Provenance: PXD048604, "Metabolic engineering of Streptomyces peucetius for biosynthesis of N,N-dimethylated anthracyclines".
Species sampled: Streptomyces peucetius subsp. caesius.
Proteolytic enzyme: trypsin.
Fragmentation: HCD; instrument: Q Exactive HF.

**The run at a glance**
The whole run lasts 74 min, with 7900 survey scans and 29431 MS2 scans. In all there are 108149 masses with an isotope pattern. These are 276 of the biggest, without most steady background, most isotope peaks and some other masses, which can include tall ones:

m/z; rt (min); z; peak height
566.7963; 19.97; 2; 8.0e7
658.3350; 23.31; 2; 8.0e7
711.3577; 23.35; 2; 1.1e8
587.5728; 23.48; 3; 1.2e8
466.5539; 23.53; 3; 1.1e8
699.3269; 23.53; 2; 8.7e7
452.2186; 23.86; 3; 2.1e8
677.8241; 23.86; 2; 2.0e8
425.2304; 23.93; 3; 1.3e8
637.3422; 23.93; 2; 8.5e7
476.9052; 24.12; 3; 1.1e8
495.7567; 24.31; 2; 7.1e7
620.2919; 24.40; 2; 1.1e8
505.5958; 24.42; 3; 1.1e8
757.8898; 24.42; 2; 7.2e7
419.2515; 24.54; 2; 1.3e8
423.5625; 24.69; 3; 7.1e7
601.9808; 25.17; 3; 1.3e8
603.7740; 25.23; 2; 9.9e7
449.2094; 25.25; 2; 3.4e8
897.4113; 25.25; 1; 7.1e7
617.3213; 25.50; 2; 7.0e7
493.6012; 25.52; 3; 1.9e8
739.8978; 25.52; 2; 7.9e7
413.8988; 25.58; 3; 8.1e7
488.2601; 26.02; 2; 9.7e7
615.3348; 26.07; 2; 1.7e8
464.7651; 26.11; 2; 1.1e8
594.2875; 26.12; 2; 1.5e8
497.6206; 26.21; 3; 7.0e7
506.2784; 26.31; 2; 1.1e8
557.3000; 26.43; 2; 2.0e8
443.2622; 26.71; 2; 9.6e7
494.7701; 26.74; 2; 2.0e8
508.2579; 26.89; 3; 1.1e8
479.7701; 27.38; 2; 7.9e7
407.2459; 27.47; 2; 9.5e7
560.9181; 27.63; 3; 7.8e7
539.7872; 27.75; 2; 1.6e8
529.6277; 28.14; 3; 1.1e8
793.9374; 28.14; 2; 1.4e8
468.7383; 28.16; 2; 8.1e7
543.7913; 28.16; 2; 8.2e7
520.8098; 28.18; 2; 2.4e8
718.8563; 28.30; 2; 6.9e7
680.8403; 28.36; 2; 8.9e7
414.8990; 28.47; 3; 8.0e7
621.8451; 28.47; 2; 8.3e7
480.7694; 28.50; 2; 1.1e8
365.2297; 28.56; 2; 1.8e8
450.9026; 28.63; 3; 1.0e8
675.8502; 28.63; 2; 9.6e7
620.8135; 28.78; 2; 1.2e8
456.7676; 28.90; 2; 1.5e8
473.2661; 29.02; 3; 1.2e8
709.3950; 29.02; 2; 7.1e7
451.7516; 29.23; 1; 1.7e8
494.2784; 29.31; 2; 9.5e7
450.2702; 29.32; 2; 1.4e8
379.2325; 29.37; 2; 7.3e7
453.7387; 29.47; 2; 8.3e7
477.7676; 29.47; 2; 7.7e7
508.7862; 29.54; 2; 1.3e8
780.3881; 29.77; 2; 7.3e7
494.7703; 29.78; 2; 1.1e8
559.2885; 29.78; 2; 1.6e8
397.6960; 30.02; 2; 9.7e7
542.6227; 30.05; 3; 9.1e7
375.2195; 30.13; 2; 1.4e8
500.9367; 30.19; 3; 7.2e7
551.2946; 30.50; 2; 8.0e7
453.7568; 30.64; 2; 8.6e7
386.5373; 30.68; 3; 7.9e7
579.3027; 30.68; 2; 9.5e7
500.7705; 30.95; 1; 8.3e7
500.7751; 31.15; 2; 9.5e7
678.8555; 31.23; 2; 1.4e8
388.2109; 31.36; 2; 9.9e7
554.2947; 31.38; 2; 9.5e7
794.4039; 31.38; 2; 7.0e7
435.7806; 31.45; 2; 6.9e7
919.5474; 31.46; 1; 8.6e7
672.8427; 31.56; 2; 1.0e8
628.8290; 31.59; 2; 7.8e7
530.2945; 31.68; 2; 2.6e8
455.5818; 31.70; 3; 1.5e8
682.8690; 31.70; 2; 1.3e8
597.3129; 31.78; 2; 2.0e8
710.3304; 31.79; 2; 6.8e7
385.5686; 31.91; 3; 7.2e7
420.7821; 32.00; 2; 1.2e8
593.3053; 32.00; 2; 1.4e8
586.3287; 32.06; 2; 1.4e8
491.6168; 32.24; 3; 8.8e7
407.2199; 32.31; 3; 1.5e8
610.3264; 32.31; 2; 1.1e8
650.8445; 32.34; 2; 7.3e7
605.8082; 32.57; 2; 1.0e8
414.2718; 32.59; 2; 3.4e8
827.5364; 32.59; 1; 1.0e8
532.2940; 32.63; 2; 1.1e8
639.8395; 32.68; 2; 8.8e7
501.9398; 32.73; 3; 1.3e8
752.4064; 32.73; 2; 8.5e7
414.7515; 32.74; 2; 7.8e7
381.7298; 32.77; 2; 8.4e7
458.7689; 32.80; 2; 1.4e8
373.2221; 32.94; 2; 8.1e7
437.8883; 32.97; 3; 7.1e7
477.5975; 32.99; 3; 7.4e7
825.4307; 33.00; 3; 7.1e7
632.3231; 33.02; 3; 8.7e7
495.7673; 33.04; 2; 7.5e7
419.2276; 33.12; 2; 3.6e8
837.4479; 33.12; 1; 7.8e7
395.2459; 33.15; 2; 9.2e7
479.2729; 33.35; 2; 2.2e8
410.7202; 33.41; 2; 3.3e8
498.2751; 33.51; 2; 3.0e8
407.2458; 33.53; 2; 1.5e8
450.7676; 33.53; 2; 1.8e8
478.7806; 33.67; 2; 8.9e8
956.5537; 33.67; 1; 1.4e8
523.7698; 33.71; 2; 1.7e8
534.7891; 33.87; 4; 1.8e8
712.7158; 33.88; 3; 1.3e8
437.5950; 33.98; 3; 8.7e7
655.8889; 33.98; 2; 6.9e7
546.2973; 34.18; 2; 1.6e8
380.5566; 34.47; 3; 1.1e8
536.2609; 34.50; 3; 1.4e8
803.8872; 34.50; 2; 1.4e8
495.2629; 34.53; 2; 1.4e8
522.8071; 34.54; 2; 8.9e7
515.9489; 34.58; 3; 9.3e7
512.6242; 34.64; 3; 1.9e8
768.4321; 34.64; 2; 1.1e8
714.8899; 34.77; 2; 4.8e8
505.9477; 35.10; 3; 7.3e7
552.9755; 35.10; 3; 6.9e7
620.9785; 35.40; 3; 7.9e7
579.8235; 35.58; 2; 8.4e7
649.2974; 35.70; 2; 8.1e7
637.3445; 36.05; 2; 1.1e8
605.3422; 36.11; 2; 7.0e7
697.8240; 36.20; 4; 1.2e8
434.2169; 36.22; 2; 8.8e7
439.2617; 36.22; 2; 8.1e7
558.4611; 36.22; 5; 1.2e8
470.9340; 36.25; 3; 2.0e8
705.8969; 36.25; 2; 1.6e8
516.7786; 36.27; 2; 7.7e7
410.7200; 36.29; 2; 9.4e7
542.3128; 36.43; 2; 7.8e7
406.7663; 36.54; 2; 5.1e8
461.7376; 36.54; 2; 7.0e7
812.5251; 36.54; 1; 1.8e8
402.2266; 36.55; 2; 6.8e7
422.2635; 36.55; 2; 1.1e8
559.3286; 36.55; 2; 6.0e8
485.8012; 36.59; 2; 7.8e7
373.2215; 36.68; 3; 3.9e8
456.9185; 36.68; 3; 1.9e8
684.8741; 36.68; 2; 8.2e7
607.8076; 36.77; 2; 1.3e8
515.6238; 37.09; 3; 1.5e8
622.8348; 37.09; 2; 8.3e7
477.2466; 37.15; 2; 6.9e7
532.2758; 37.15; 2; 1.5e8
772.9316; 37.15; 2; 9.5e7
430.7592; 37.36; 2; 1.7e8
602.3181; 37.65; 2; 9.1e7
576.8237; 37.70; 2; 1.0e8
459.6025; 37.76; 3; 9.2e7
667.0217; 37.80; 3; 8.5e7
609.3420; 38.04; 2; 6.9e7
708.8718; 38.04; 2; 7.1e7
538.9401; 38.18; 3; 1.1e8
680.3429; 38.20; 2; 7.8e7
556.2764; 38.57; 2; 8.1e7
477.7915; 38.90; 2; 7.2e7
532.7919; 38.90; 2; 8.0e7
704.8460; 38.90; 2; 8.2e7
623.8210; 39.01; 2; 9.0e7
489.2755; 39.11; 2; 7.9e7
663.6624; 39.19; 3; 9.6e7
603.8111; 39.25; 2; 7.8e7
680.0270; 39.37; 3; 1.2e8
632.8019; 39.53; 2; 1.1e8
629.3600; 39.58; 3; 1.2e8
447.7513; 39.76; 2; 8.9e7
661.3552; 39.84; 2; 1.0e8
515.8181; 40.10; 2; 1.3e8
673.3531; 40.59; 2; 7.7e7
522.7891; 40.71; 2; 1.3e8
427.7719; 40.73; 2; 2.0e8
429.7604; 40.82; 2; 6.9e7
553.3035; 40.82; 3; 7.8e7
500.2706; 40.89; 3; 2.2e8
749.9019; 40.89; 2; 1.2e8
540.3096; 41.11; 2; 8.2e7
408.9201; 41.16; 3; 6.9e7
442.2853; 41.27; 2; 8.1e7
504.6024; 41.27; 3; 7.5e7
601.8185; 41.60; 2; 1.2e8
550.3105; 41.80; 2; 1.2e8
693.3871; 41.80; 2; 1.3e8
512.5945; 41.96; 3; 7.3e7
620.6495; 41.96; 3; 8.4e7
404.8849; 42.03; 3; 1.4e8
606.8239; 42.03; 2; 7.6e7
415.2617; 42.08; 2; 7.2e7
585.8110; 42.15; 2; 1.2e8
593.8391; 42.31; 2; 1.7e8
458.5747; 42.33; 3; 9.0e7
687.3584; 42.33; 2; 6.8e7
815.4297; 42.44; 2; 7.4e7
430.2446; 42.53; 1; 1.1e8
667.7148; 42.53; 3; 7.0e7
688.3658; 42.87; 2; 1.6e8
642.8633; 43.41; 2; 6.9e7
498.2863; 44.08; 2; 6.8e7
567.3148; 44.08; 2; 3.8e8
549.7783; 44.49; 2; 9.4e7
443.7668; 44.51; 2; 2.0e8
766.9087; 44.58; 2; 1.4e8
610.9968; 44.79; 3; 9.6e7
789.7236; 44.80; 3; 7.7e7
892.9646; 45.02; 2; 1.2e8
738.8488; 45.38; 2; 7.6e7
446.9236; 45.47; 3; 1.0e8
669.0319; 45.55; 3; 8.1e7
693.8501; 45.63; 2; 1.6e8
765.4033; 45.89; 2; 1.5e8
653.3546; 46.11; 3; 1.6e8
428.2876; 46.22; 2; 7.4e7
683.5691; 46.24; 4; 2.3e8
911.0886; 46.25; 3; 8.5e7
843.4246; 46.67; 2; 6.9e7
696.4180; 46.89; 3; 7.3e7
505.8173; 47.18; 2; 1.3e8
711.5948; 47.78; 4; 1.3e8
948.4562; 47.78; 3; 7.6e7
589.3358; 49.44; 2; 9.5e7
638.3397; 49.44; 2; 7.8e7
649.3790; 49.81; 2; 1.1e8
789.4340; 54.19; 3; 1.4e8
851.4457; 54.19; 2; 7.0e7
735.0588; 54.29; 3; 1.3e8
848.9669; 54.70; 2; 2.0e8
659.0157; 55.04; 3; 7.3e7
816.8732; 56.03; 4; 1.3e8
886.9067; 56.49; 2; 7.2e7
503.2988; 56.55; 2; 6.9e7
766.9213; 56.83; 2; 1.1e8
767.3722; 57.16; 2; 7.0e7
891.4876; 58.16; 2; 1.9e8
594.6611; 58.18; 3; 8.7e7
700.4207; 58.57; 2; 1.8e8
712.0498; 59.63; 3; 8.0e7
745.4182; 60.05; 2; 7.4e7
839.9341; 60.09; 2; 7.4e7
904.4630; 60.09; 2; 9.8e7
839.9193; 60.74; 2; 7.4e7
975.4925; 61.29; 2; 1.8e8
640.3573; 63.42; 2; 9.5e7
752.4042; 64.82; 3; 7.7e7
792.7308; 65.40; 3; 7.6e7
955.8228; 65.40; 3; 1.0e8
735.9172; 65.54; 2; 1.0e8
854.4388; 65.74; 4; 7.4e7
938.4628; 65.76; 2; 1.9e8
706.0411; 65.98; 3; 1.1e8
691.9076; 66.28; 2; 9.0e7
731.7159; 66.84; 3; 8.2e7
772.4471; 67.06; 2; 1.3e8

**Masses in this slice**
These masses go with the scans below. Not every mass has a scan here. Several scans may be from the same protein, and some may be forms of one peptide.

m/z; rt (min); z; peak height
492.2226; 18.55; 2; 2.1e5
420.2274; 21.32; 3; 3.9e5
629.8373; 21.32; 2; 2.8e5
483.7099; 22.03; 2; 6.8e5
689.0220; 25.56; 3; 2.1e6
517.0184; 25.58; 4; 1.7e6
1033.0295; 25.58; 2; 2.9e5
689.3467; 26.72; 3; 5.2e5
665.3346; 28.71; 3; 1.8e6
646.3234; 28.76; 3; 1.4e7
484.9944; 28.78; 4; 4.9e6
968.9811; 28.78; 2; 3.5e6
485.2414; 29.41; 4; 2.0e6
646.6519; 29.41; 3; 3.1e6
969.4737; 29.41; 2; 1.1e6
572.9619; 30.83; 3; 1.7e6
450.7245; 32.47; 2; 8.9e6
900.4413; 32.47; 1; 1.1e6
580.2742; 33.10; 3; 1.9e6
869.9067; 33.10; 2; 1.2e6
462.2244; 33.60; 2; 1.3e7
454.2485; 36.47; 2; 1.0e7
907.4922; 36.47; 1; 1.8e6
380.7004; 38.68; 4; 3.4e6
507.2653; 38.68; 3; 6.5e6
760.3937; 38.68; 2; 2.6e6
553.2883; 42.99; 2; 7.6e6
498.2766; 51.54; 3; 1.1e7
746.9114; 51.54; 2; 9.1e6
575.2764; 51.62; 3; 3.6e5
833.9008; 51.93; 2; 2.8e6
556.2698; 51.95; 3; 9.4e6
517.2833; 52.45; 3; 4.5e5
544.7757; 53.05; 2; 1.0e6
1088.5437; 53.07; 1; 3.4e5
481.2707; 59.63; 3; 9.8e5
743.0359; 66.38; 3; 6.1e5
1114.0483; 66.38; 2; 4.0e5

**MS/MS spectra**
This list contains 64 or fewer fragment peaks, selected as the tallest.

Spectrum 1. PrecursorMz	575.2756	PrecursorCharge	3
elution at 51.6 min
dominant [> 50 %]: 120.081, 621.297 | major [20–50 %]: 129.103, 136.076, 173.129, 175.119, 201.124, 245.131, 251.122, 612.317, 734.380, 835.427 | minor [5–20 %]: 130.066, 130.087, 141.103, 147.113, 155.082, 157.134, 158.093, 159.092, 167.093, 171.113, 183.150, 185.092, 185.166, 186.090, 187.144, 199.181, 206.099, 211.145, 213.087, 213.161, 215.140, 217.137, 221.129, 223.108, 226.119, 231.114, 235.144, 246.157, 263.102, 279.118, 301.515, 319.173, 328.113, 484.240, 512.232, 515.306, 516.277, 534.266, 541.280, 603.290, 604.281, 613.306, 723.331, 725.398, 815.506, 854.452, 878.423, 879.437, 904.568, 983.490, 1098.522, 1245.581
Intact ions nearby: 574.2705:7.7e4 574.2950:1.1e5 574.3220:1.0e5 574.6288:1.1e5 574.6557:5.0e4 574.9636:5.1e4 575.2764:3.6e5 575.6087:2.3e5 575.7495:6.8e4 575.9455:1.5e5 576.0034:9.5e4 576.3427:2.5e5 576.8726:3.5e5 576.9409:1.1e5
Peptide call: MFTVFDEELAH[+57.0215]TAR (0.75)
Peak identities: 120.081 = imm. F, 175.119 = y1, 251.122 = a2, 612.317 = y5, 1245.581 = y10, 1098.522 = y9, 723.331 = b6-H2O, 541.280 = y4, 725.398 = y6, 158.093 = y1-NH3, 854.452 = y7, 983.490 = y8, 279.118 = b2, 246.157 = y2

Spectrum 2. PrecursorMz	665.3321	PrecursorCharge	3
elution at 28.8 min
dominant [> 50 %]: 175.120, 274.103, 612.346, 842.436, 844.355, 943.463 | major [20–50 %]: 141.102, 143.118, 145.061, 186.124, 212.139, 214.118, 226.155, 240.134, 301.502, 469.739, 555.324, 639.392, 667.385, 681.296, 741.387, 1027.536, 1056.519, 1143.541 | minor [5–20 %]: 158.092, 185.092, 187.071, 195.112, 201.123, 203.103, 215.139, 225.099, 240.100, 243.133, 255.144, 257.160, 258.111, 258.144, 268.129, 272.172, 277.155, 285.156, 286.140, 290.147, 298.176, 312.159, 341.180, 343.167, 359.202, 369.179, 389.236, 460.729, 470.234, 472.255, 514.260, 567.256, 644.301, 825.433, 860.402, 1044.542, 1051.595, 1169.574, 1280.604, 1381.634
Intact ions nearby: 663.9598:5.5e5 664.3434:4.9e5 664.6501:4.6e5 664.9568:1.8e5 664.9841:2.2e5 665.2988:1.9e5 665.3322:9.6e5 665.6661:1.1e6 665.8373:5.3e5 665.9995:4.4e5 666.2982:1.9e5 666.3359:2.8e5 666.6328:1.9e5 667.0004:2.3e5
Peptide call: AK[+57.0215]EQVTHSLVYNYNDR (0.35) or [+57.0215]-AKEQVTHSLVYNYNDR (0.35)
Too few site-determining ions to place the modification firmly.
From: Large ribosomal subunit protein bL20 (rplT, A0ABY6I2H7), if the peptide is right
Peak identities (top candidate): 175.120 = y1, 844.355 = y6, 1143.541 = y9, 681.296 = y5, 1056.519 = y8, 240.134 = b2-NH3, 469.739 = b8 2+, 257.160 = b2, 567.256 = y4, 1280.604 = y10, 460.729 = b8-H2O 2+, 158.092 = y1-NH3, 185.092 = b3-NH3 2+, 860.402 = y14-H2O 2+, 1381.634 = y11, 369.179 = b3-NH3, 514.260 = b4, 290.147 = y2

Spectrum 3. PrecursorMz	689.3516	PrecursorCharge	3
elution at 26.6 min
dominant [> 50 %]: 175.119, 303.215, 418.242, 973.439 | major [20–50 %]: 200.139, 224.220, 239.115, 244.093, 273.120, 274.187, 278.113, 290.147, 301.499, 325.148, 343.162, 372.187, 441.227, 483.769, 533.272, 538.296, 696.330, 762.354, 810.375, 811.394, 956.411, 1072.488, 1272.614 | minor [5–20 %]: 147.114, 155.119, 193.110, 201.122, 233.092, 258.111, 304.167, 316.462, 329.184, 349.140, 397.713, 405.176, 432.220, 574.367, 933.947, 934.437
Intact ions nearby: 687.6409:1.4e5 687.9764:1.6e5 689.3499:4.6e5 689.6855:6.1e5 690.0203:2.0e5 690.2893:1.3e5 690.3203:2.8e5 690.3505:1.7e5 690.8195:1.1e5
Peptide call: AKEQVTHSLVYNYN[+0.9840]DRK (0.99)
From: Large ribosomal subunit protein bL20 (rplT, A0ABY6I2H7)
Peak identities: 418.242 = y3, 973.439 = y7, 303.215 = y2, 200.139 = b2, 810.375 = y6, 441.227 = b8 2+, 696.330 = y5, 533.272 = y4, 239.115 = TH internal, 956.411 = y7-NH3, 1272.614 = y10, 278.113 = YN internal, 538.296 = b5-H2O, 1072.488 = y8, 432.220 = b8-H2O 2+, 329.184 = b3, 933.947 = y15 2+, 397.713 = b7 2+, 201.122 = VT internal, 147.114 = y1, 258.111 = EQ internal

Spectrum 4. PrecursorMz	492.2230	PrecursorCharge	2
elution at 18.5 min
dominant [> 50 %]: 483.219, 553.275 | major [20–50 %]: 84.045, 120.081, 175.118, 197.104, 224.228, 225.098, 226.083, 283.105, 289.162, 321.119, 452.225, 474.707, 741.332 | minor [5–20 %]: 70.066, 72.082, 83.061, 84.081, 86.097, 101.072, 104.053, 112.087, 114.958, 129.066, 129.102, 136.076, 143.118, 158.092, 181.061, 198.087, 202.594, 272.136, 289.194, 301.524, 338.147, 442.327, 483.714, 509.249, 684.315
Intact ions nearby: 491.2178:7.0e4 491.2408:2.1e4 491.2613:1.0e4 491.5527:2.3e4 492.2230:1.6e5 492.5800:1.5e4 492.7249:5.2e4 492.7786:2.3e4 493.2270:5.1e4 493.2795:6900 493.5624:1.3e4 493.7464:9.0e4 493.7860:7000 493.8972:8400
Peptide call: QNGMTYNR (0.99)
From: Large ribosomal subunit protein bL20 (rplT, A0ABY6I2H7)
Peak identities: 553.275 = y4, 483.219 = prec-H2O 2+, 175.118 = y1, 452.225 = y3, 741.332 = y6, 289.162 = y2, 84.045 = imm. Q-NH3, 283.105 = b3-NH3, 226.083 = b2-NH3, 225.098 = b2-H2O, 684.315 = y5, 483.714 = prec-NH3 2+, 136.076 = imm. Y, 101.072 = a1, 272.136 = a3, 112.087 = imm. R-NH3, 158.092 = y1-NH3, 104.053 = imm. M

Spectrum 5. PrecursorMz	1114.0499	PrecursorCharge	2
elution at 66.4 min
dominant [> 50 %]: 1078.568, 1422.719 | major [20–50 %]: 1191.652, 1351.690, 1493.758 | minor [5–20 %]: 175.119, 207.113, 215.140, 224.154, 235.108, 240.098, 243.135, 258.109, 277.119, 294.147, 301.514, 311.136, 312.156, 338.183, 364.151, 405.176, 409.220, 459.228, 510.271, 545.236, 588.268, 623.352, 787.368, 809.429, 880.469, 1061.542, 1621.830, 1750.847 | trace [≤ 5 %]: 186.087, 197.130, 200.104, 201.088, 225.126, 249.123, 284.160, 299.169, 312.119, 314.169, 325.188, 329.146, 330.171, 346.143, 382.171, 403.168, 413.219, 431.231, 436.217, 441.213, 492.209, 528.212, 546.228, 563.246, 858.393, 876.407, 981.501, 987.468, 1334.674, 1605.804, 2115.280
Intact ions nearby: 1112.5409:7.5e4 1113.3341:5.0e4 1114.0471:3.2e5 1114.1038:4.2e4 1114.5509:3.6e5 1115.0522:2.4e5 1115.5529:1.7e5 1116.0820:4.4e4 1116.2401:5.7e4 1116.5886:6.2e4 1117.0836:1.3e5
Peptide call: ELSFEQAAC[+57.0215]LPTAWLTAYR (0.99)
From: Zinc-binding dehydrogenase (OGH68_24640, A0ABY6IEG9)
Peak identities: 1078.568 = y9, 1422.719 = y12, 1351.690 = y11, 1493.758 = y13, 1191.652 = y10, 312.156 = b3-H2O, 809.429 = y6, 1621.830 = y14, 510.271 = y4, 623.352 = y5, 235.108 = SF internal, 409.220 = y3, 787.368 = b7-H2O, 207.113 = SF-CO internal, 277.119 = FE internal, 459.228 = b4-H2O, 338.183 = y2, 175.119 = y1, 364.151 = SFE internal, 258.109 = EQ internal, 240.098 = EQ-H2O internal, 215.140 = a2, 1750.847 = y15, 405.176 = FEQ internal, 243.135 = b2, 880.469 = y7, 588.268 = b5-H2O, 311.136 = EQA-H2O internal, 1061.542 = y9-NH3, 330.171 = b3, 492.209 = SFEQ internal, 225.126 = b2-H2O, 200.104 = QA internal, 1334.674 = y11-NH3, 329.146 = EQA internal, 876.407 = b8, 346.143 = SFE-H2O internal, 249.123 = FE-CO internal, 858.393 = b8-H2O

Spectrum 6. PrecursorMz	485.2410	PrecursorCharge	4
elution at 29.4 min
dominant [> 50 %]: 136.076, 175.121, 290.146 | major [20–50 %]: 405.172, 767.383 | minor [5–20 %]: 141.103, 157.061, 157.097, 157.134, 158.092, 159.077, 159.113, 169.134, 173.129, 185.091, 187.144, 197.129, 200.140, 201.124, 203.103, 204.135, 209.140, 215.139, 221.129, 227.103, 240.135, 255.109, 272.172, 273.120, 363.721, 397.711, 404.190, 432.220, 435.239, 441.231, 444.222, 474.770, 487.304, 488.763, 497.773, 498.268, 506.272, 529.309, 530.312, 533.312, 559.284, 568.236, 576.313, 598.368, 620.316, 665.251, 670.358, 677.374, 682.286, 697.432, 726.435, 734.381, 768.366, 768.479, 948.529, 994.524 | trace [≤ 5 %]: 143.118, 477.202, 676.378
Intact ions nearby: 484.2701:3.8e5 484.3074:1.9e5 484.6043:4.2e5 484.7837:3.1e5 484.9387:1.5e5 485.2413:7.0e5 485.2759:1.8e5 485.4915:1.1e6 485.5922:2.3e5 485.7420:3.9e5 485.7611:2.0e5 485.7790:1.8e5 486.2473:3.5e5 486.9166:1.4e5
Relative to scan 3, this peptide measures about 128.10 Da lighter. The peaks in common include that scan's b2, b7 2+ and b8 2+. Moved by the same mass: that scan's y2 to 175.121 (y1 here), y3 to 290.146 (y2 here), y4 to 405.172 (y3 here), y5 to 568.236 (y4 here), y6 to 682.286 (y5 here).
Peptide call: AKEQVTHSLVYNYN[+0.9840]DR (0.99)
From: Large ribosomal subunit protein bL20 (rplT, A0ABY6I2H7)
Peak identities: 136.076 = imm. Y, 175.121 = y1, 290.146 = y2, 767.383 = b13 2+, 405.172 = y3, 620.316 = b11-NH3 2+, 441.231 = b8 2+, 665.251 = y5-NH3, 432.220 = b8-H2O 2+, 158.092 = y1-NH3, 568.236 = y4, 497.773 = b9 2+, 200.140 = b2, 173.129 = VT-CO internal, 273.120 = y2-NH3, 397.711 = b7 2+, 201.124 = VT internal, 488.763 = b9-H2O 2+, 682.286 = y5, 994.524 = b9

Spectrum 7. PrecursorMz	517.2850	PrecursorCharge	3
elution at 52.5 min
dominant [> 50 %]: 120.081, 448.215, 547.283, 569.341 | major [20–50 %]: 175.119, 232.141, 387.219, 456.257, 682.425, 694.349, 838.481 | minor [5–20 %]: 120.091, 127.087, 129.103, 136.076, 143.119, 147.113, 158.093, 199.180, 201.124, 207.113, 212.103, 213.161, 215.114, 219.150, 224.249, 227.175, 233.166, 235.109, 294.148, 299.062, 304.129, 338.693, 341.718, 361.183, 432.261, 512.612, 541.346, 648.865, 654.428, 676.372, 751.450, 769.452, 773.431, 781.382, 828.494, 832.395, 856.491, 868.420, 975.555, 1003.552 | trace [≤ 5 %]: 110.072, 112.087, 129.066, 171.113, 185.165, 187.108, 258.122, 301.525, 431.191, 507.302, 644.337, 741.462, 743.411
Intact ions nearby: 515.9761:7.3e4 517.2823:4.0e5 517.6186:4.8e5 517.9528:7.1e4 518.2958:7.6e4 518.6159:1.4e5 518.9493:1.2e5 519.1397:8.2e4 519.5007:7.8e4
Peptide call: [+57.0215]-RLEILSSFVSEGR (0.60) or RLE[+57.0215]ILSSFVSEGR (0.10)
Too few site-determining ions to place the modification firmly.
Peak identities (top candidate): 120.081 = imm. F, 448.215 = y4, 569.341 = b4, 547.283 = y5, 456.257 = b3, 232.141 = y2, 682.425 = b5, 694.349 = y6, 175.119 = y1, 838.481 = b7-H2O, 856.491 = b7, 751.450 = b6-H2O, 868.420 = y8, 199.180 = IL-CO internal, 541.346 = a4, 207.113 = SF-CO internal, 781.382 = y7, 361.183 = y3, 158.093 = y1-NH3, 654.428 = a5, 227.175 = IL internal, 1003.552 = b8, 769.452 = b6, 215.114 = y2-NH3, 235.109 = SF internal, 201.124 = LS internal, 828.494 = a7, 341.718 = b5 2+, 187.108 = VS internal, 112.087 = imm. R-NH3, 431.191 = y4-NH3, 741.462 = a6

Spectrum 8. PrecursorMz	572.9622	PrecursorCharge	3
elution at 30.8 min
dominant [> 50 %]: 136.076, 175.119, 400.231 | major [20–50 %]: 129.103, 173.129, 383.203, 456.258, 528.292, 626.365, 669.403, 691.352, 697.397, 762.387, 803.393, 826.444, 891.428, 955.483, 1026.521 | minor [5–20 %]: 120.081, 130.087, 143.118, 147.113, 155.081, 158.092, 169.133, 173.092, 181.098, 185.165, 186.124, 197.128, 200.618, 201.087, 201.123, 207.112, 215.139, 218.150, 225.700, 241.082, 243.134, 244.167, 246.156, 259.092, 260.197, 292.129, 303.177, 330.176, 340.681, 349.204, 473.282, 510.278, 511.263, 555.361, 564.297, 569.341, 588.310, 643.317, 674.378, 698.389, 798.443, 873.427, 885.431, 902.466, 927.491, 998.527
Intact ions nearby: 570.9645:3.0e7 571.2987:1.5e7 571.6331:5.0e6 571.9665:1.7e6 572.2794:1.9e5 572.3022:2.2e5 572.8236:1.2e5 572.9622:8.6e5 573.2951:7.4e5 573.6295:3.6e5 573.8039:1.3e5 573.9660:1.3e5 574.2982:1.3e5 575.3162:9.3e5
Peptide call: RAVELGAQEAYEPGAR (0.55) or RAVELGAEQAYEPGAR (0.40)
The peaks leave doubt about the order of one residue pair.
From: Zinc-binding dehydrogenase (OGH68_24640, A0ABY6IEG9), if the peptide is right
Peak identities (top candidate): 400.231 = y4, 175.119 = y1, 136.076 = imm. Y, 697.397 = b7, 626.365 = b6, 456.258 = b4, 383.203 = y4-NH3, 669.403 = a7, 158.092 = y1-NH3, 303.177 = y3, 511.263 = y5-H2O, 569.341 = b5, 246.156 = y2, 200.618 = y4 2+, 349.204 = b7 2+

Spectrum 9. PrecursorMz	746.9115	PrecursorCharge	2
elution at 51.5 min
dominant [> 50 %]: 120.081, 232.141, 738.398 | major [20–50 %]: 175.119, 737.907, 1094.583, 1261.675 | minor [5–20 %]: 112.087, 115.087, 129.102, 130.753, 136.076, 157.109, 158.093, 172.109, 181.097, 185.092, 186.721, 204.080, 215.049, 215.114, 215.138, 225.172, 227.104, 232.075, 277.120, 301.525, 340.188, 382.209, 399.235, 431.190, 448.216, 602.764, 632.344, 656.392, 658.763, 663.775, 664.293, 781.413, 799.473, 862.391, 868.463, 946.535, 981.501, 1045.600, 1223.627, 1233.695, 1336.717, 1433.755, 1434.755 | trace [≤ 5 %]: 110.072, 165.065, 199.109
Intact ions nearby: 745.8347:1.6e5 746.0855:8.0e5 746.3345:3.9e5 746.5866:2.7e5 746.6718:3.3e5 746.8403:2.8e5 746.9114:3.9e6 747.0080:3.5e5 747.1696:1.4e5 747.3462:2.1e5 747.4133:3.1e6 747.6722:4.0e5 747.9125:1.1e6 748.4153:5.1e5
Peptide call: RLEILSSFVSEGR (0.99)
Peak identities: 738.398 = prec-NH3 2+, 232.141 = y2, 120.081 = imm. F, 1261.675 = b11, 175.119 = y1, 737.907 = prec-H2O 2+, 1094.583 = y10, 1336.717 = y12, 158.093 = y1-NH3, 981.501 = y9, 215.114 = y2-NH3, 157.109 = y1-H2O, 399.235 = b3, 1223.627 = y11, 112.087 = imm. R-NH3, 1045.600 = b9, 946.535 = b8, 382.209 = b3-NH3, 799.473 = b7, 431.190 = y4-NH3, 448.216 = y4

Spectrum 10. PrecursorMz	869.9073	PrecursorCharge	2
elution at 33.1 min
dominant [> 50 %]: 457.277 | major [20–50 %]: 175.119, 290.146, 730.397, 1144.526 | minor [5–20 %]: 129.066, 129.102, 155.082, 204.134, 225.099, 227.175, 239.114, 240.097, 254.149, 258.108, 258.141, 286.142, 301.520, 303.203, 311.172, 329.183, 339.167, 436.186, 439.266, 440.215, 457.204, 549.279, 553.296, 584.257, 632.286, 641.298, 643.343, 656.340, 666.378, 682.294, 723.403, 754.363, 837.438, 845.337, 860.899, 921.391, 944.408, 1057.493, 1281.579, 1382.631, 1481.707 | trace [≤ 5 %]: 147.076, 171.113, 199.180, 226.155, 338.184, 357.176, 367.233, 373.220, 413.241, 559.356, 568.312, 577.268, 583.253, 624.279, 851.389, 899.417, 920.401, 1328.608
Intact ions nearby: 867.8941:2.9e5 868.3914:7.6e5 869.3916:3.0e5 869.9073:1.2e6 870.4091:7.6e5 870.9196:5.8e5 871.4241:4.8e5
Peptide call: EQVTHSLVYNYN[+0.9840]DR (0.95)
From: Large ribosomal subunit protein bL20 (rplT, A0ABY6I2H7)
Peak identities: 1144.526 = y9, 175.119 = y1, 290.146 = y2, 944.408 = y7, 1057.493 = y8, 845.337 = y6, 258.108 = b2, 1281.579 = y10, 240.097 = b2-H2O, 1382.631 = y11, 860.899 = prec-H2O 2+, 239.114 = TH internal, 329.183 = a3, 641.298 = y10 2+, 440.215 = b4-H2O, 632.286 = y10-H2O 2+, 339.167 = b3-H2O, 1481.707 = y12, 225.099 = HS internal, 357.176 = b3, 577.268 = b5-H2O, 338.184 = VTH internal

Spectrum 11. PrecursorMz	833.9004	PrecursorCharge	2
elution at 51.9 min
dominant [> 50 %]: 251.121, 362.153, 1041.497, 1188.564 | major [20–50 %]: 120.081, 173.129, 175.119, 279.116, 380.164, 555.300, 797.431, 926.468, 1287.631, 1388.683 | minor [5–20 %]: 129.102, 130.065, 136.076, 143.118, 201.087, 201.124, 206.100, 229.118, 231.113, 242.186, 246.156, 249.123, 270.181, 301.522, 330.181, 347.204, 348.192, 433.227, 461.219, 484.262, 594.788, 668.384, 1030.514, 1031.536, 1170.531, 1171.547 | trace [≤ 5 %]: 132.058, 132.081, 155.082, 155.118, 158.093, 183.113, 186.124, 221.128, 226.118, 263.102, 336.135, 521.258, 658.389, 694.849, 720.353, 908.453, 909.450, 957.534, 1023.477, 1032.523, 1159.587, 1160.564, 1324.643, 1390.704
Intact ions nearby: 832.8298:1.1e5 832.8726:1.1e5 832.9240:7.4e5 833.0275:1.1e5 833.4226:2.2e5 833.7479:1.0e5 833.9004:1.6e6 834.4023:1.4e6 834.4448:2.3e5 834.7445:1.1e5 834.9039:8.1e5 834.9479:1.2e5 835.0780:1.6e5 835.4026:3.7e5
Peptide call: MFTVFDEELAHTAR (0.99)
Peak identities: 1188.564 = y10, 251.121 = a2, 362.153 = b3-H2O, 1041.497 = y9, 380.164 = b3, 279.116 = b2, 926.468 = y8, 1388.683 = y12, 555.300 = y5, 120.081 = imm. F, 1287.631 = y11, 173.129 = TV-CO internal, 797.431 = y7, 175.119 = y1, 668.384 = y6, 484.262 = y4, 201.124 = TV internal, 347.204 = y3, 461.219 = b4-H2O, 594.788 = y10 2+, 330.181 = y3-NH3, 246.156 = y2, 249.123 = FT internal, 231.113 = FT-H2O internal, 348.192 = FTV internal, 1171.547 = y10-NH3, 183.113 = TV-H2O internal, 1023.477 = y9-H2O, 221.128 = FT-CO internal, 263.102 = FD internal, 909.450 = y8-NH3, 908.453 = y8-H2O, 694.849 = y12 2+, 158.093 = y1-NH3

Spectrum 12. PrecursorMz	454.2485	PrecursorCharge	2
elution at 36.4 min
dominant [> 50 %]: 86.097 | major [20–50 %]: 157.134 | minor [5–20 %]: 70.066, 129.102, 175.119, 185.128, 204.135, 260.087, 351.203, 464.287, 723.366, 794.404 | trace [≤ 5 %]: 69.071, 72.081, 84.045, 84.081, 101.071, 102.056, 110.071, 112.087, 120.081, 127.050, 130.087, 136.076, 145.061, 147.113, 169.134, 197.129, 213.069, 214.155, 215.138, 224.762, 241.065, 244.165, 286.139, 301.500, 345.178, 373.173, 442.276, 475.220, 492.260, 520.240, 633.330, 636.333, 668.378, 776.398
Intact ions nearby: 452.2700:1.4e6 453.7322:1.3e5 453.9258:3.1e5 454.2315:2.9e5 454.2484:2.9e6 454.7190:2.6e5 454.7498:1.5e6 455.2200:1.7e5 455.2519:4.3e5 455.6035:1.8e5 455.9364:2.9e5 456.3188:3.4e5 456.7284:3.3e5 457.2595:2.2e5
Peptide call: IASGDLFGK (0.99)
From: Zinc-binding dehydrogenase (OGH68_24640, A0ABY6IEG9)
Peak identities: 86.097 = imm. L/I, 157.134 = a2, 185.128 = b2, 351.203 = y3, 723.366 = y7, 204.135 = y2, 794.404 = y8, 260.087 = SGD internal, 129.102 = y1-H2O, 464.287 = y4, 84.081 = imm. K-NH3, 244.165 = a3, 636.333 = y6, 147.113 = y1, 373.173 = SGDL internal, 127.050 = SG-H2O internal, 130.087 = y1-NH3, 120.081 = imm. F, 776.398 = y8-H2O, 145.061 = SG internal, 286.139 = GDL internal

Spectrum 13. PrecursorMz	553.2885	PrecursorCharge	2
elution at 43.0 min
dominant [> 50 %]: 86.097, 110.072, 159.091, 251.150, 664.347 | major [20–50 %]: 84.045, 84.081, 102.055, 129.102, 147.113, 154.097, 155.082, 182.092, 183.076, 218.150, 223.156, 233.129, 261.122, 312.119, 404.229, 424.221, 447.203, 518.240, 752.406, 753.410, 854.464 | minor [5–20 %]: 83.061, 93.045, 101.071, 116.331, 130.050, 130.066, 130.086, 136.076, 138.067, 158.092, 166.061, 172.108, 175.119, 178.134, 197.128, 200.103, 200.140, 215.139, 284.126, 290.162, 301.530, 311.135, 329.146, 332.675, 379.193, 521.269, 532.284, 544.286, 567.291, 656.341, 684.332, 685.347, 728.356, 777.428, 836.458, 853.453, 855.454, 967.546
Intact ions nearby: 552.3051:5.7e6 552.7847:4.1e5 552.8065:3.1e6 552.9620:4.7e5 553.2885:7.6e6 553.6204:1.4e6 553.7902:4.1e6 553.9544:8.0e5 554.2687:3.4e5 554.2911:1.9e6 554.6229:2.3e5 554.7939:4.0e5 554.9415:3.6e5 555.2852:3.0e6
Peptide call: QAELPYWAK (0.99)
Peak identities: 86.097 = imm. L/I, 664.347 = y5, 159.091 = imm. W, 404.229 = y3, 261.122 = PY internal, 129.102 = y1-H2O, 424.221 = b4-H2O, 147.113 = y1, 183.076 = b2-NH3, 102.055 = imm. E, 182.092 = b2-H2O, 518.240 = PYWA internal, 84.081 = imm. K-NH3, 218.150 = y2, 447.203 = PYW internal, 233.129 = PY-CO internal, 312.119 = b3-NH3, 84.045 = imm. E-H2O, 684.332 = b6-H2O, 544.286 = prec-H2O 2+, 130.086 = y1-NH3, 311.135 = b3-H2O, 172.108 = a2, 567.291 = y4, 329.146 = b3, 136.076 = imm. Y, 332.675 = y5 2+, 200.103 = b2, 200.140 = y2-H2O, 101.071 = a1, 777.428 = y6, 521.269 = b5-H2O

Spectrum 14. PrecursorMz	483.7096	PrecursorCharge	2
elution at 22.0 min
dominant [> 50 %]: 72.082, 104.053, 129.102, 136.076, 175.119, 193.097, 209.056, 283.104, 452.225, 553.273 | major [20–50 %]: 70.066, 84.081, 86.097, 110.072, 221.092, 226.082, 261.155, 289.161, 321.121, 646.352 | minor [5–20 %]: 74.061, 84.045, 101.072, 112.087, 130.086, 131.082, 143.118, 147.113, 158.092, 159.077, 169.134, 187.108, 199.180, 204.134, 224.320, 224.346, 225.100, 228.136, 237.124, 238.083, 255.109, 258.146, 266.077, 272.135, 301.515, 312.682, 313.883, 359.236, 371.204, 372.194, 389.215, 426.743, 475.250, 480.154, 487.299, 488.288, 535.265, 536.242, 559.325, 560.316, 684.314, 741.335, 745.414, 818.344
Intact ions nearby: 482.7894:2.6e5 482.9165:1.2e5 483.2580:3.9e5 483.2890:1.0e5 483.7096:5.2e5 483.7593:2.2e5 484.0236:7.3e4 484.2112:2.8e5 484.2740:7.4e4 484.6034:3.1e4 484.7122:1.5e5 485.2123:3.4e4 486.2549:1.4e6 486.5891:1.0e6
Relative to scan 4, the neutral mass is about 17.03 Da lighter. The peaks in common include that scan's y1, y2, y3, y4, y5 and y6.
Peptide call: [-17.0265]-QNGMTYNR (0.99)
From: Large ribosomal subunit protein bL20 (rplT, A0ABY6I2H7)
Peak identities: 553.273 = y4, 175.119 = y1, 209.056 = b2-NH3, 136.076 = imm. Y, 283.104 = b3, 104.053 = imm. M, 452.225 = y3, 226.082 = b2, 289.161 = y2, 266.077 = b3-NH3, 741.335 = y6, 684.314 = y5, 112.087 = imm. R-NH3, 272.135 = y2-NH3, 84.045 = a1, 536.242 = y4-NH3, 535.265 = y4-H2O, 74.061 = imm. T, 255.109 = a3, 101.072 = imm. Q, 158.092 = y1-NH3

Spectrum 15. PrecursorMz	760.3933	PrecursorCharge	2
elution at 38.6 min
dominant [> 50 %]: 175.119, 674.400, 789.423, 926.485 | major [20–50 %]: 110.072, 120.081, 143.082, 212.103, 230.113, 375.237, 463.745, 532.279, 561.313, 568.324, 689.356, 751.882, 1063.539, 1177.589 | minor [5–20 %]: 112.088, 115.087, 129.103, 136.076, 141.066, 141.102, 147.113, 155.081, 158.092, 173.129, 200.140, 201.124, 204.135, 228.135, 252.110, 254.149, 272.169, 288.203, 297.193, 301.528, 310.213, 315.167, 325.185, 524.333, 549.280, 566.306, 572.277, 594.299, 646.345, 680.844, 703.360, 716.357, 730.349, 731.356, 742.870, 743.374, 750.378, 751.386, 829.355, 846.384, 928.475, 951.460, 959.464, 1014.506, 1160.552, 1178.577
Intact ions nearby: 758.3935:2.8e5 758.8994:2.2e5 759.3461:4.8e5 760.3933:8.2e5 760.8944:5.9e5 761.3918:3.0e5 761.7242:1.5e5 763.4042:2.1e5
Peptide call: AASLNHHDLWSLR (0.99)
From: Zinc-binding dehydrogenase (OGH68_24640, A0ABY6IEG9)
Peak identities: 926.485 = y7, 674.400 = y5, 175.119 = y1, 789.423 = y6, 110.072 = imm. H, 1063.539 = y8, 230.113 = b3, 1177.589 = y9, 751.882 = prec-NH3 2+, 689.356 = y11 2+, 375.237 = y3, 532.279 = y8 2+, 561.313 = y4, 212.103 = b3-H2O, 143.082 = b2, 463.745 = y7 2+, 594.299 = b6, 201.124 = SL internal, 566.306 = a6, 846.384 = b8, 252.110 = NH internal, 173.129 = SL-CO internal, 680.844 = y11-NH3 2+, 325.185 = b4-H2O, 751.386 = prec-H2O 2+, 115.087 = a2, 731.356 = b7, 959.464 = b9, 228.135 = LN internal, 158.092 = y1-NH3, 288.203 = y2, 703.360 = a7, 315.167 = SLN internal, 112.088 = imm. R-NH3, 200.140 = LN-CO internal, 1160.552 = y9-NH3, 829.355 = b8-NH3, 716.357 = y12-NH3 2+

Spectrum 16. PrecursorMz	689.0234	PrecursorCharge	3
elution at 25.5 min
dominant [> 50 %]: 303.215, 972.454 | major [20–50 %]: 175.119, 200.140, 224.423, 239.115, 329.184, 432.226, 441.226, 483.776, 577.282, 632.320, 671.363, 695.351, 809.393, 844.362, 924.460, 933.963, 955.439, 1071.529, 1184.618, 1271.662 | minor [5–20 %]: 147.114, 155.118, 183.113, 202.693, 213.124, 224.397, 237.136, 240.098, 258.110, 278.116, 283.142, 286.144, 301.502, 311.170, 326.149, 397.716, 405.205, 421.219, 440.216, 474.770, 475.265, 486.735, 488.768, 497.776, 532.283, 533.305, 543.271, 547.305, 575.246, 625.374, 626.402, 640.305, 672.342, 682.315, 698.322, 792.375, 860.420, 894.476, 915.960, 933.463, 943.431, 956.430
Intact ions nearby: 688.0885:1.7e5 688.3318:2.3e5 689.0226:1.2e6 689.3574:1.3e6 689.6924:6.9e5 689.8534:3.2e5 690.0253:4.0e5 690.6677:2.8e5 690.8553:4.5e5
Compared with scan 3, this peptide measures about 0.98 Da lighter. The peaks in common include scan 3's b2, b3, b7 2+, b8 2+, y1 and y2. Moved by the same mass, divided by the ion's charge: scan 3's y4 to 532.283, y5 to 695.351, y6 to 809.393, y7 to 972.454, y15 2+ to 933.463.
Peptide call: AKEQVTHSLVYNYNDRK (0.99)
From: Large ribosomal subunit protein bL20 (rplT, A0ABY6I2H7)
Peak identities: 972.454 = y7, 303.215 = y2, 809.393 = y6, 1071.529 = y8, 200.140 = b2, 441.226 = b8 2+, 695.351 = y5, 1184.618 = y9, 1271.662 = y10, 432.226 = b8-H2O 2+, 924.460 = y15-H2O 2+, 329.184 = b3, 955.439 = y7-NH3, 933.963 = y15 2+ isotope, 239.115 = TH internal, 311.170 = b3-H2O, 497.776 = b9 2+, 258.110 = EQ internal, 240.098 = EQ-H2O internal, 278.116 = YN internal, 860.420 = y14-NH3 2+, 792.375 = y6-NH3, 326.149 = THS internal, 397.716 = b7 2+, 486.735 = y7 2+, 147.114 = y1, 532.283 = y4, 933.463 = y15 2+, 488.768 = b9-H2O 2+, 183.113 = b2-NH3, 547.305 = b10 2+, 405.205 = y6 2+, 440.216 = b4-NH3

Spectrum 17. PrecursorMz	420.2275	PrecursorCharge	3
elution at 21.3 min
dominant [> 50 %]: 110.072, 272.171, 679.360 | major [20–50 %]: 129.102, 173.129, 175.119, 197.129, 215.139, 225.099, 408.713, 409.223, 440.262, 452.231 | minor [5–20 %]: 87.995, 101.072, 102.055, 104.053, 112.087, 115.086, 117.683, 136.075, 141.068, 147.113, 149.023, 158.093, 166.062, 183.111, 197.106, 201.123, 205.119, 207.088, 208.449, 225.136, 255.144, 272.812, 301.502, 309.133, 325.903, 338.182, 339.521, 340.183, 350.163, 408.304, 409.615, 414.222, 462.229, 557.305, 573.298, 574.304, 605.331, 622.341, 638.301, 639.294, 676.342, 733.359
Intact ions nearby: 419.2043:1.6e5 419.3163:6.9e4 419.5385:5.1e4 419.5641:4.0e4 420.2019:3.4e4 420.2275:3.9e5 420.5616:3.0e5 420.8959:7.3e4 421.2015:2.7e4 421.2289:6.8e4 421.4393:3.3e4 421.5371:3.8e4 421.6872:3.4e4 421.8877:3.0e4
Peptide call: ELLSHGGGVHPR (0.99)
Peak identities: 110.072 = imm. H, 272.171 = y2, 679.360 = y7, 175.119 = y1, 408.713 = y8 2+, 215.139 = a2, 173.129 = LS-CO internal, 409.223 = y3, 452.231 = y9 2+, 225.099 = SH internal, 205.119 = y3 2+, 622.341 = y6, 340.183 = y7 2+, 201.123 = LS internal, 102.055 = a1, 255.144 = y2-NH3, 733.359 = b8-H2O, 112.087 = imm. R-NH3, 414.222 = prec-H2O 3+, 158.093 = y1-NH3, 338.182 = LSH internal, 676.342 = b7-H2O, 183.111 = LS-H2O internal, 207.088 = SH-H2O internal

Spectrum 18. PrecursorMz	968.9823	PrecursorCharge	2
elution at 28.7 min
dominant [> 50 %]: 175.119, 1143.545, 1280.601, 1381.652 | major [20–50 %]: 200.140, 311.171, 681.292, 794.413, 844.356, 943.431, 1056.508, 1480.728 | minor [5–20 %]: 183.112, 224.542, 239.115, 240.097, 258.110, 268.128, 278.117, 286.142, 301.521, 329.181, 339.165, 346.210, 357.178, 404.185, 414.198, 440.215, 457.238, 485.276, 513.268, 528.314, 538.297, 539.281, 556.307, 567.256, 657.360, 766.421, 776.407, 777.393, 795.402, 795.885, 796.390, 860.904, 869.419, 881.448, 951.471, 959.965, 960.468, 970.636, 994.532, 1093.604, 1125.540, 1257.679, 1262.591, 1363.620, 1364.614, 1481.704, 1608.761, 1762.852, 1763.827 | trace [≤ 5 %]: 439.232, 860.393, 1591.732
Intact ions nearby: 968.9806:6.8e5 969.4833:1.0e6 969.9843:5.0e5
Relative to scan 6, the neutral mass is about 0.98 Da lighter. The peaks in common include that scan's b2, b9 and y1. Shifted by that mass: scan 6's y3 to 404.185, y4 to 567.256, y5 to 681.292.
Peptide call: AKEQVTHSLVYNYNDR (0.99)
From: Large ribosomal subunit protein bL20 (rplT, A0ABY6I2H7)
Peak identities: 1381.652 = y11, 1143.545 = y9, 1280.601 = y10, 175.119 = y1, 844.356 = y6, 1056.508 = y8, 943.431 = y7, 1480.728 = y12, 200.140 = b2, 794.413 = b7, 311.171 = b3-H2O, 681.292 = y5, 329.181 = b3, 258.110 = EQ internal, 556.307 = b5, 960.468 = prec-NH3 2+, 1093.604 = b10, 440.215 = b4-NH3, 528.314 = a5, 567.256 = y4, 994.532 = b9, 457.238 = b4, 881.448 = b8, 539.281 = b5-NH3, 1364.614 = y11-NH3, 777.393 = b7-NH3, 796.390 = y13-NH3 2+, 959.965 = prec-H2O 2+, 339.165 = EQV-H2O internal, 860.904 = y14-NH3 2+, 776.407 = b7-H2O, 657.360 = b6, 404.185 = y3, 1363.620 = y11-H2O, 1608.761 = y13, 1762.852 = b15, 183.112 = b2-NH3, 1262.591 = y10-H2O, 766.421 = a7, 240.097 = EQ-H2O internal, 357.178 = EQV internal, 795.885 = y13-H2O 2+, 538.297 = b5-H2O, 485.276 = KEQV internal, 869.419 = y14 2+, 239.115 = TH internal, 1125.540 = y9-H2O, 1591.732 = y13-NH3, 439.232 = b4-H2O, 860.393 = y14-H2O 2+

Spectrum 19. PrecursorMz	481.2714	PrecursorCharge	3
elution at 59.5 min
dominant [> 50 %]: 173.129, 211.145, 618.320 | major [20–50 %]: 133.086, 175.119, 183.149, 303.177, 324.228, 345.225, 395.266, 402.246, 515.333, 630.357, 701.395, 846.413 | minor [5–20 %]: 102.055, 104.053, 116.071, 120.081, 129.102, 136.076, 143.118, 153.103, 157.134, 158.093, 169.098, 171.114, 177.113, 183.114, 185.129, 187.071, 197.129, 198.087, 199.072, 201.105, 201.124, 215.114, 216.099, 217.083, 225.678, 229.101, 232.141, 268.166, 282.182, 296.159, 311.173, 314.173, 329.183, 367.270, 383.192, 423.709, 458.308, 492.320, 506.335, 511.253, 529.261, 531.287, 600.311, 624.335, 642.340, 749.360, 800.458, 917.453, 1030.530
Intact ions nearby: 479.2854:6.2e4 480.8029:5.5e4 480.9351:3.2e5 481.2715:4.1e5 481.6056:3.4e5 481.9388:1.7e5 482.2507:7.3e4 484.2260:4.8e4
Peptide call: EALSQLVADGLAVR (0.99)
Peak identities: 701.395 = y7, 515.333 = y5, 175.119 = y1, 630.357 = y6, 345.225 = y3, 624.335 = b6-H2O, 296.159 = b3-H2O, 329.183 = LSQ internal, 158.093 = y1-NH3, 511.253 = b5-H2O, 102.055 = a1, 642.340 = b6, 458.308 = y4, 800.458 = y8, 314.173 = b3, 383.192 = b4-H2O, 311.173 = LSQ-H2O internal, 529.261 = b5
Apparently also in the isolation window: SLPLLAPMSEVAGR [z=3] - 201.124 = b2, 232.141 = y2, 303.177 = y3, 402.246 = y4, 531.287 = y5, 618.320 = y6, 749.360 = y7, 846.413 = y8, 917.453 = y9, 1030.530 = y10

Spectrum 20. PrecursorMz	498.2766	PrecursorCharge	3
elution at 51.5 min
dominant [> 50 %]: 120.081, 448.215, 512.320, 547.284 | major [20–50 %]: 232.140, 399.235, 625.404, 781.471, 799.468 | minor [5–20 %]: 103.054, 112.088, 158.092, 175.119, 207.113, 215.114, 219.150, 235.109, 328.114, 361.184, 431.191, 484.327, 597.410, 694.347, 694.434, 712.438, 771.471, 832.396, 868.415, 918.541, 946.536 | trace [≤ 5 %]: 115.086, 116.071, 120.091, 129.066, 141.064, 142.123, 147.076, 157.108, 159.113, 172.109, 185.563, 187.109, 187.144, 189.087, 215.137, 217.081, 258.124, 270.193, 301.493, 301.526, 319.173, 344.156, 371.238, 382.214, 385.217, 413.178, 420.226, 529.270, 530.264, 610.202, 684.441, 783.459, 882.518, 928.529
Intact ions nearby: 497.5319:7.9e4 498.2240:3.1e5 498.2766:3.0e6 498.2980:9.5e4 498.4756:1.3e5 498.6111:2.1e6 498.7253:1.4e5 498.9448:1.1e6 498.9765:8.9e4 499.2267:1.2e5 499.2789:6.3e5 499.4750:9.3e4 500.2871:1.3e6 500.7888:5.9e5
The same neutral mass as scan 9, at another charge and at about the same time. The peaks in common include that scan's b3, b7, b8, y1, y2 and y4.
Peptide call: RLEILSSFVSEGR (0.99)
Peak identities: 120.081 = imm. F, 448.215 = y4, 512.320 = b4, 547.284 = y5, 232.140 = y2, 399.235 = b3, 799.468 = b7, 625.404 = b5, 946.536 = b8, 918.541 = a8, 694.347 = y6, 175.119 = y1, 158.092 = y1-NH3, 868.415 = y8, 207.113 = SF-CO internal, 597.410 = a5, 361.184 = y3, 484.327 = a4, 215.114 = y2-NH3, 771.471 = a7, 712.438 = b6, 431.191 = y4-NH3, 112.088 = imm. R-NH3, 235.109 = SF internal, 529.270 = y5-H2O, 684.441 = a6, 371.238 = a3, 189.087 = SE-CO internal, 928.529 = b8-H2O, 217.081 = SE internal, 157.108 = y1-H2O, 187.109 = VS internal, 270.193 = b2, 344.156 = y3-NH3, 159.113 = VS-CO internal

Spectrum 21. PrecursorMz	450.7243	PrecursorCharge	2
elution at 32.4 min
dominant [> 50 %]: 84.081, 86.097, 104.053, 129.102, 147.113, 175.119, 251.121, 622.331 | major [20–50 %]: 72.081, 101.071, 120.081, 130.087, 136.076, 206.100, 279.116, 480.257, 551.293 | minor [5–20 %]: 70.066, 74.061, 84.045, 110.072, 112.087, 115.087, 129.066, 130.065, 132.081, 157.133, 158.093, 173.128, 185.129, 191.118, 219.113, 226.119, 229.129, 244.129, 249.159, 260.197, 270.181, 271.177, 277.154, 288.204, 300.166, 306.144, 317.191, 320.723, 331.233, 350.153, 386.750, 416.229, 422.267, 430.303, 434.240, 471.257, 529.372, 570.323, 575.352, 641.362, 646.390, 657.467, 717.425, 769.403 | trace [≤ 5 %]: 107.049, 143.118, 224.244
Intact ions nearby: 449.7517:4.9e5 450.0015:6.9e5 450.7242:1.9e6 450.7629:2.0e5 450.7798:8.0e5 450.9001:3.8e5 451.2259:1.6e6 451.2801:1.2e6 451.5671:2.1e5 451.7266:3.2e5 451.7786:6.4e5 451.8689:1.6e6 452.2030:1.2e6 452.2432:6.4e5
Peptide call: MFAAYAAR (0.99)
From: Zinc-binding dehydrogenase (OGH68_24640, A0ABY6IEG9)
Peak identities: 251.121 = a2, 622.331 = y6, 175.119 = y1, 104.053 = imm. M, 120.081 = imm. F, 551.293 = y5, 279.116 = b2, 480.257 = y4, 136.076 = imm. Y, 769.403 = y7, 350.153 = b3, 306.144 = AAY internal, 158.093 = y1-NH3, 317.191 = y3, 300.166 = y3-NH3, 112.087 = imm. R-NH3, 229.129 = y2-NH3

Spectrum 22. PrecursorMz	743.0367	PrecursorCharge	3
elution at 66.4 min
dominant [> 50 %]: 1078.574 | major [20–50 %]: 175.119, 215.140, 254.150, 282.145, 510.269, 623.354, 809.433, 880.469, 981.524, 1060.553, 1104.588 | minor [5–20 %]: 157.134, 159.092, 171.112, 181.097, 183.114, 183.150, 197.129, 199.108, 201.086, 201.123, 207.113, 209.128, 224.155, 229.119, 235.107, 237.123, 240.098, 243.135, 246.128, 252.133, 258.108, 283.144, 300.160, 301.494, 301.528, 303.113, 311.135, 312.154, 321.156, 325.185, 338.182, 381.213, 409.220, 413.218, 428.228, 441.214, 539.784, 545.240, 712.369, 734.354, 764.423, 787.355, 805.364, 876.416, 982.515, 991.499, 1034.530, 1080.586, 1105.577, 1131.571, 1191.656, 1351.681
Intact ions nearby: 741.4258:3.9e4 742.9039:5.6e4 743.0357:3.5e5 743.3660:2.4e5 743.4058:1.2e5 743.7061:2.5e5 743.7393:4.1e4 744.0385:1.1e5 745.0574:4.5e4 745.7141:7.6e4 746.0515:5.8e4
Same neutral mass as scan 5, in a different charge state and at about the same time. Shared peaks include that scan's y3, y4, y5, y6, y7, y9, y10 and y11.
Peptide call: ELSFEQAAC[+57.0215]LPTAWLTAYR (0.99)
From: Zinc-binding dehydrogenase (OGH68_24640, A0ABY6IEG9)
Peak identities: 1078.574 = y9, 809.433 = y6, 510.269 = y4, 880.469 = y7, 623.354 = y5, 1060.553 = y9-H2O, 215.140 = a2, 175.119 = y1, 981.524 = y8, 159.092 = imm. W, 409.220 = y3, 181.097 = PT-H2O internal, 199.108 = PT internal, 243.135 = b2, 312.154 = b3-H2O, 171.112 = PT-CO internal, 207.113 = SF-CO internal, 240.098 = EQ-H2O internal, 235.107 = SF internal, 539.784 = y9 2+, 258.108 = EQ internal, 338.182 = y2, 183.114 = LS-H2O internal, 787.355 = b7-H2O, 201.123 = LS internal, 303.113 = AAC[+57.0215] internal, 876.416 = b8, 1191.656 = y10, 1351.681 = y11, 321.156 = y2-NH3

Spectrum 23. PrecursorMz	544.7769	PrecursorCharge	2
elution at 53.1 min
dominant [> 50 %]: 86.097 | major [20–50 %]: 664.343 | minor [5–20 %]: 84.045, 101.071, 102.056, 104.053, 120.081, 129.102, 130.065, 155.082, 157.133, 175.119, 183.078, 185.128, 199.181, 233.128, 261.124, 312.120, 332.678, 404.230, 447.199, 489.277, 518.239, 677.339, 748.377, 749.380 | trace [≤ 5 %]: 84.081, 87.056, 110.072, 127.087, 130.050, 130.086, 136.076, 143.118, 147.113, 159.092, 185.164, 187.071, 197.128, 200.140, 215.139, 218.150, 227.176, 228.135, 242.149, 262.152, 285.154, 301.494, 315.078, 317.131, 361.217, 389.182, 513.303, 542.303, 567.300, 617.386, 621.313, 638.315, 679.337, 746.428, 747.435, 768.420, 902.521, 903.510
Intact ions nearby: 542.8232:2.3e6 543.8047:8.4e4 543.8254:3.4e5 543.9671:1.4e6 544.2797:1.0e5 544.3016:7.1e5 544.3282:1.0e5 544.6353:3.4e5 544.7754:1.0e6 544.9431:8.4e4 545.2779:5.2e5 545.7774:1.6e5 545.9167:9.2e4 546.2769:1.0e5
Compared with scan 13, this peptide measures about 17.02 Da lighter. Recurring here: that scan's y1, y2, y3, y4, y5 and y5 2+. Moved by the same mass: scan 13's b2 to 183.078, b3 to 312.120.
Peptide call: [-17.0265]-QAELPYWAK (0.99)
Peak identities: 86.097 = imm. L/I, 664.343 = y5, 102.056 = imm. E, 404.230 = y3, 183.078 = b2, 261.124 = PY internal, 312.120 = b3, 233.128 = PY-CO internal, 518.239 = PYWA internal, 129.102 = y1-H2O, 155.082 = a2, 84.045 = a1, 101.071 = imm. Q, 332.678 = y5 2+, 147.113 = y1, 200.140 = y2-H2O, 159.092 = imm. W, 84.081 = imm. K-NH3, 218.150 = y2, 136.076 = imm. Y, 567.300 = y4, 130.086 = y1-NH3

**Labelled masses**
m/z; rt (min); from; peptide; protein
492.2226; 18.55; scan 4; QNGMTYNR; rplT
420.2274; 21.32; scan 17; ELLSHGGGVHPR; -
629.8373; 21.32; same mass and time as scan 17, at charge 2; ELLSHGGGVHPR; -
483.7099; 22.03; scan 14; [-17.0265]-QNGMTYNR; rplT
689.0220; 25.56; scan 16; AKEQVTHSLVYNYNDRK; rplT
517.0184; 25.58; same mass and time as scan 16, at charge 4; AKEQVTHSLVYNYNDRK; rplT
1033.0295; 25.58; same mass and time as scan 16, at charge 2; AKEQVTHSLVYNYNDRK; rplT
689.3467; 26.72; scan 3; AKEQVTHSLVYNYN[+0.9840]DRK; rplT
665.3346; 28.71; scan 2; AK[+57.0215]EQVTHSLVYNYNDR (only a guess); rplT, if the peptide is right
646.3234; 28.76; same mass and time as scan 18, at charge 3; AKEQVTHSLVYNYNDR; rplT
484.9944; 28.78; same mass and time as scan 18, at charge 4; AKEQVTHSLVYNYNDR; rplT
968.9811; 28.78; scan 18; AKEQVTHSLVYNYNDR; rplT
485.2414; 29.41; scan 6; AKEQVTHSLVYNYN[+0.9840]DR; rplT
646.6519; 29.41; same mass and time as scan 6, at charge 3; AKEQVTHSLVYNYN[+0.9840]DR; rplT
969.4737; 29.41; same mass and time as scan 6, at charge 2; AKEQVTHSLVYNYN[+0.9840]DR; rplT
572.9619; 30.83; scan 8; RAVELGAQEAYEPGAR (uncertain); Zinc-binding dehydrogenase (A0ABY6IEG9), if the peptide is right
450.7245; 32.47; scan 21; MFAAYAAR; Zinc-binding dehydrogenase (A0ABY6IEG9)
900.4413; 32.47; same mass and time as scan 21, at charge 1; MFAAYAAR; Zinc-binding dehydrogenase (A0ABY6IEG9)
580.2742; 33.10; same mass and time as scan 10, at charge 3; EQVTHSLVYNYN[+0.9840]DR; rplT
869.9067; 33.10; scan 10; EQVTHSLVYNYN[+0.9840]DR; rplT
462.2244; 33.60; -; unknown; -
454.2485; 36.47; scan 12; IASGDLFGK; Zinc-binding dehydrogenase (A0ABY6IEG9)
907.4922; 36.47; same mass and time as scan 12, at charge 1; IASGDLFGK; Zinc-binding dehydrogenase (A0ABY6IEG9)
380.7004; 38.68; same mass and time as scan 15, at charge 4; AASLNHHDLWSLR; Zinc-binding dehydrogenase (A0ABY6IEG9)
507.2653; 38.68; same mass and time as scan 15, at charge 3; AASLNHHDLWSLR; Zinc-binding dehydrogenase (A0ABY6IEG9)
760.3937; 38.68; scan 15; AASLNHHDLWSLR; Zinc-binding dehydrogenase (A0ABY6IEG9)
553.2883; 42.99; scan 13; QAELPYWAK; -
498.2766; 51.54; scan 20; RLEILSSFVSEGR; -
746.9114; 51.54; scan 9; RLEILSSFVSEGR; -
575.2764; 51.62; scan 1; MFTVFDEELAH[+57.0215]TAR (uncertain); -
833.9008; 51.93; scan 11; MFTVFDEELAHTAR; -
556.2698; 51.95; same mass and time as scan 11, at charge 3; MFTVFDEELAHTAR; -
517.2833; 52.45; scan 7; [+57.0215]-RLEILSSFVSEGR (uncertain); -
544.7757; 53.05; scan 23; [-17.0265]-QAELPYWAK; -
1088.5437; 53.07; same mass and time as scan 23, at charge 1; [-17.0265]-QAELPYWAK; -
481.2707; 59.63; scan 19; EALSQLVADGLAVR; -
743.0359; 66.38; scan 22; ELSFEQAAC[+57.0215]LPTAWLTAYR; Zinc-binding dehydrogenase (A0ABY6IEG9)
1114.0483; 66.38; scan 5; ELSFEQAAC[+57.0215]LPTAWLTAYR; Zinc-binding dehydrogenase (A0ABY6IEG9)

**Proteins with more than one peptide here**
- Scans 3, 4, 6, 10, 14, 16 and 18: 4 peptides of Large ribosomal subunit protein bL20 (rplT, A0ABY6I2H7). These scans cover residues 35-51 and 71-78 of its 127 residues. Scan 2 may belong here too.
- Scans 5, 12, 15, 21 and 22: 4 peptides of Zinc-binding dehydrogenase (OGH68_24640, A0ABY6IEG9). These scans cover residues 1-8, 39-51, 125-143 and 307-315 of its 321 residues. Scan 8 may belong here too.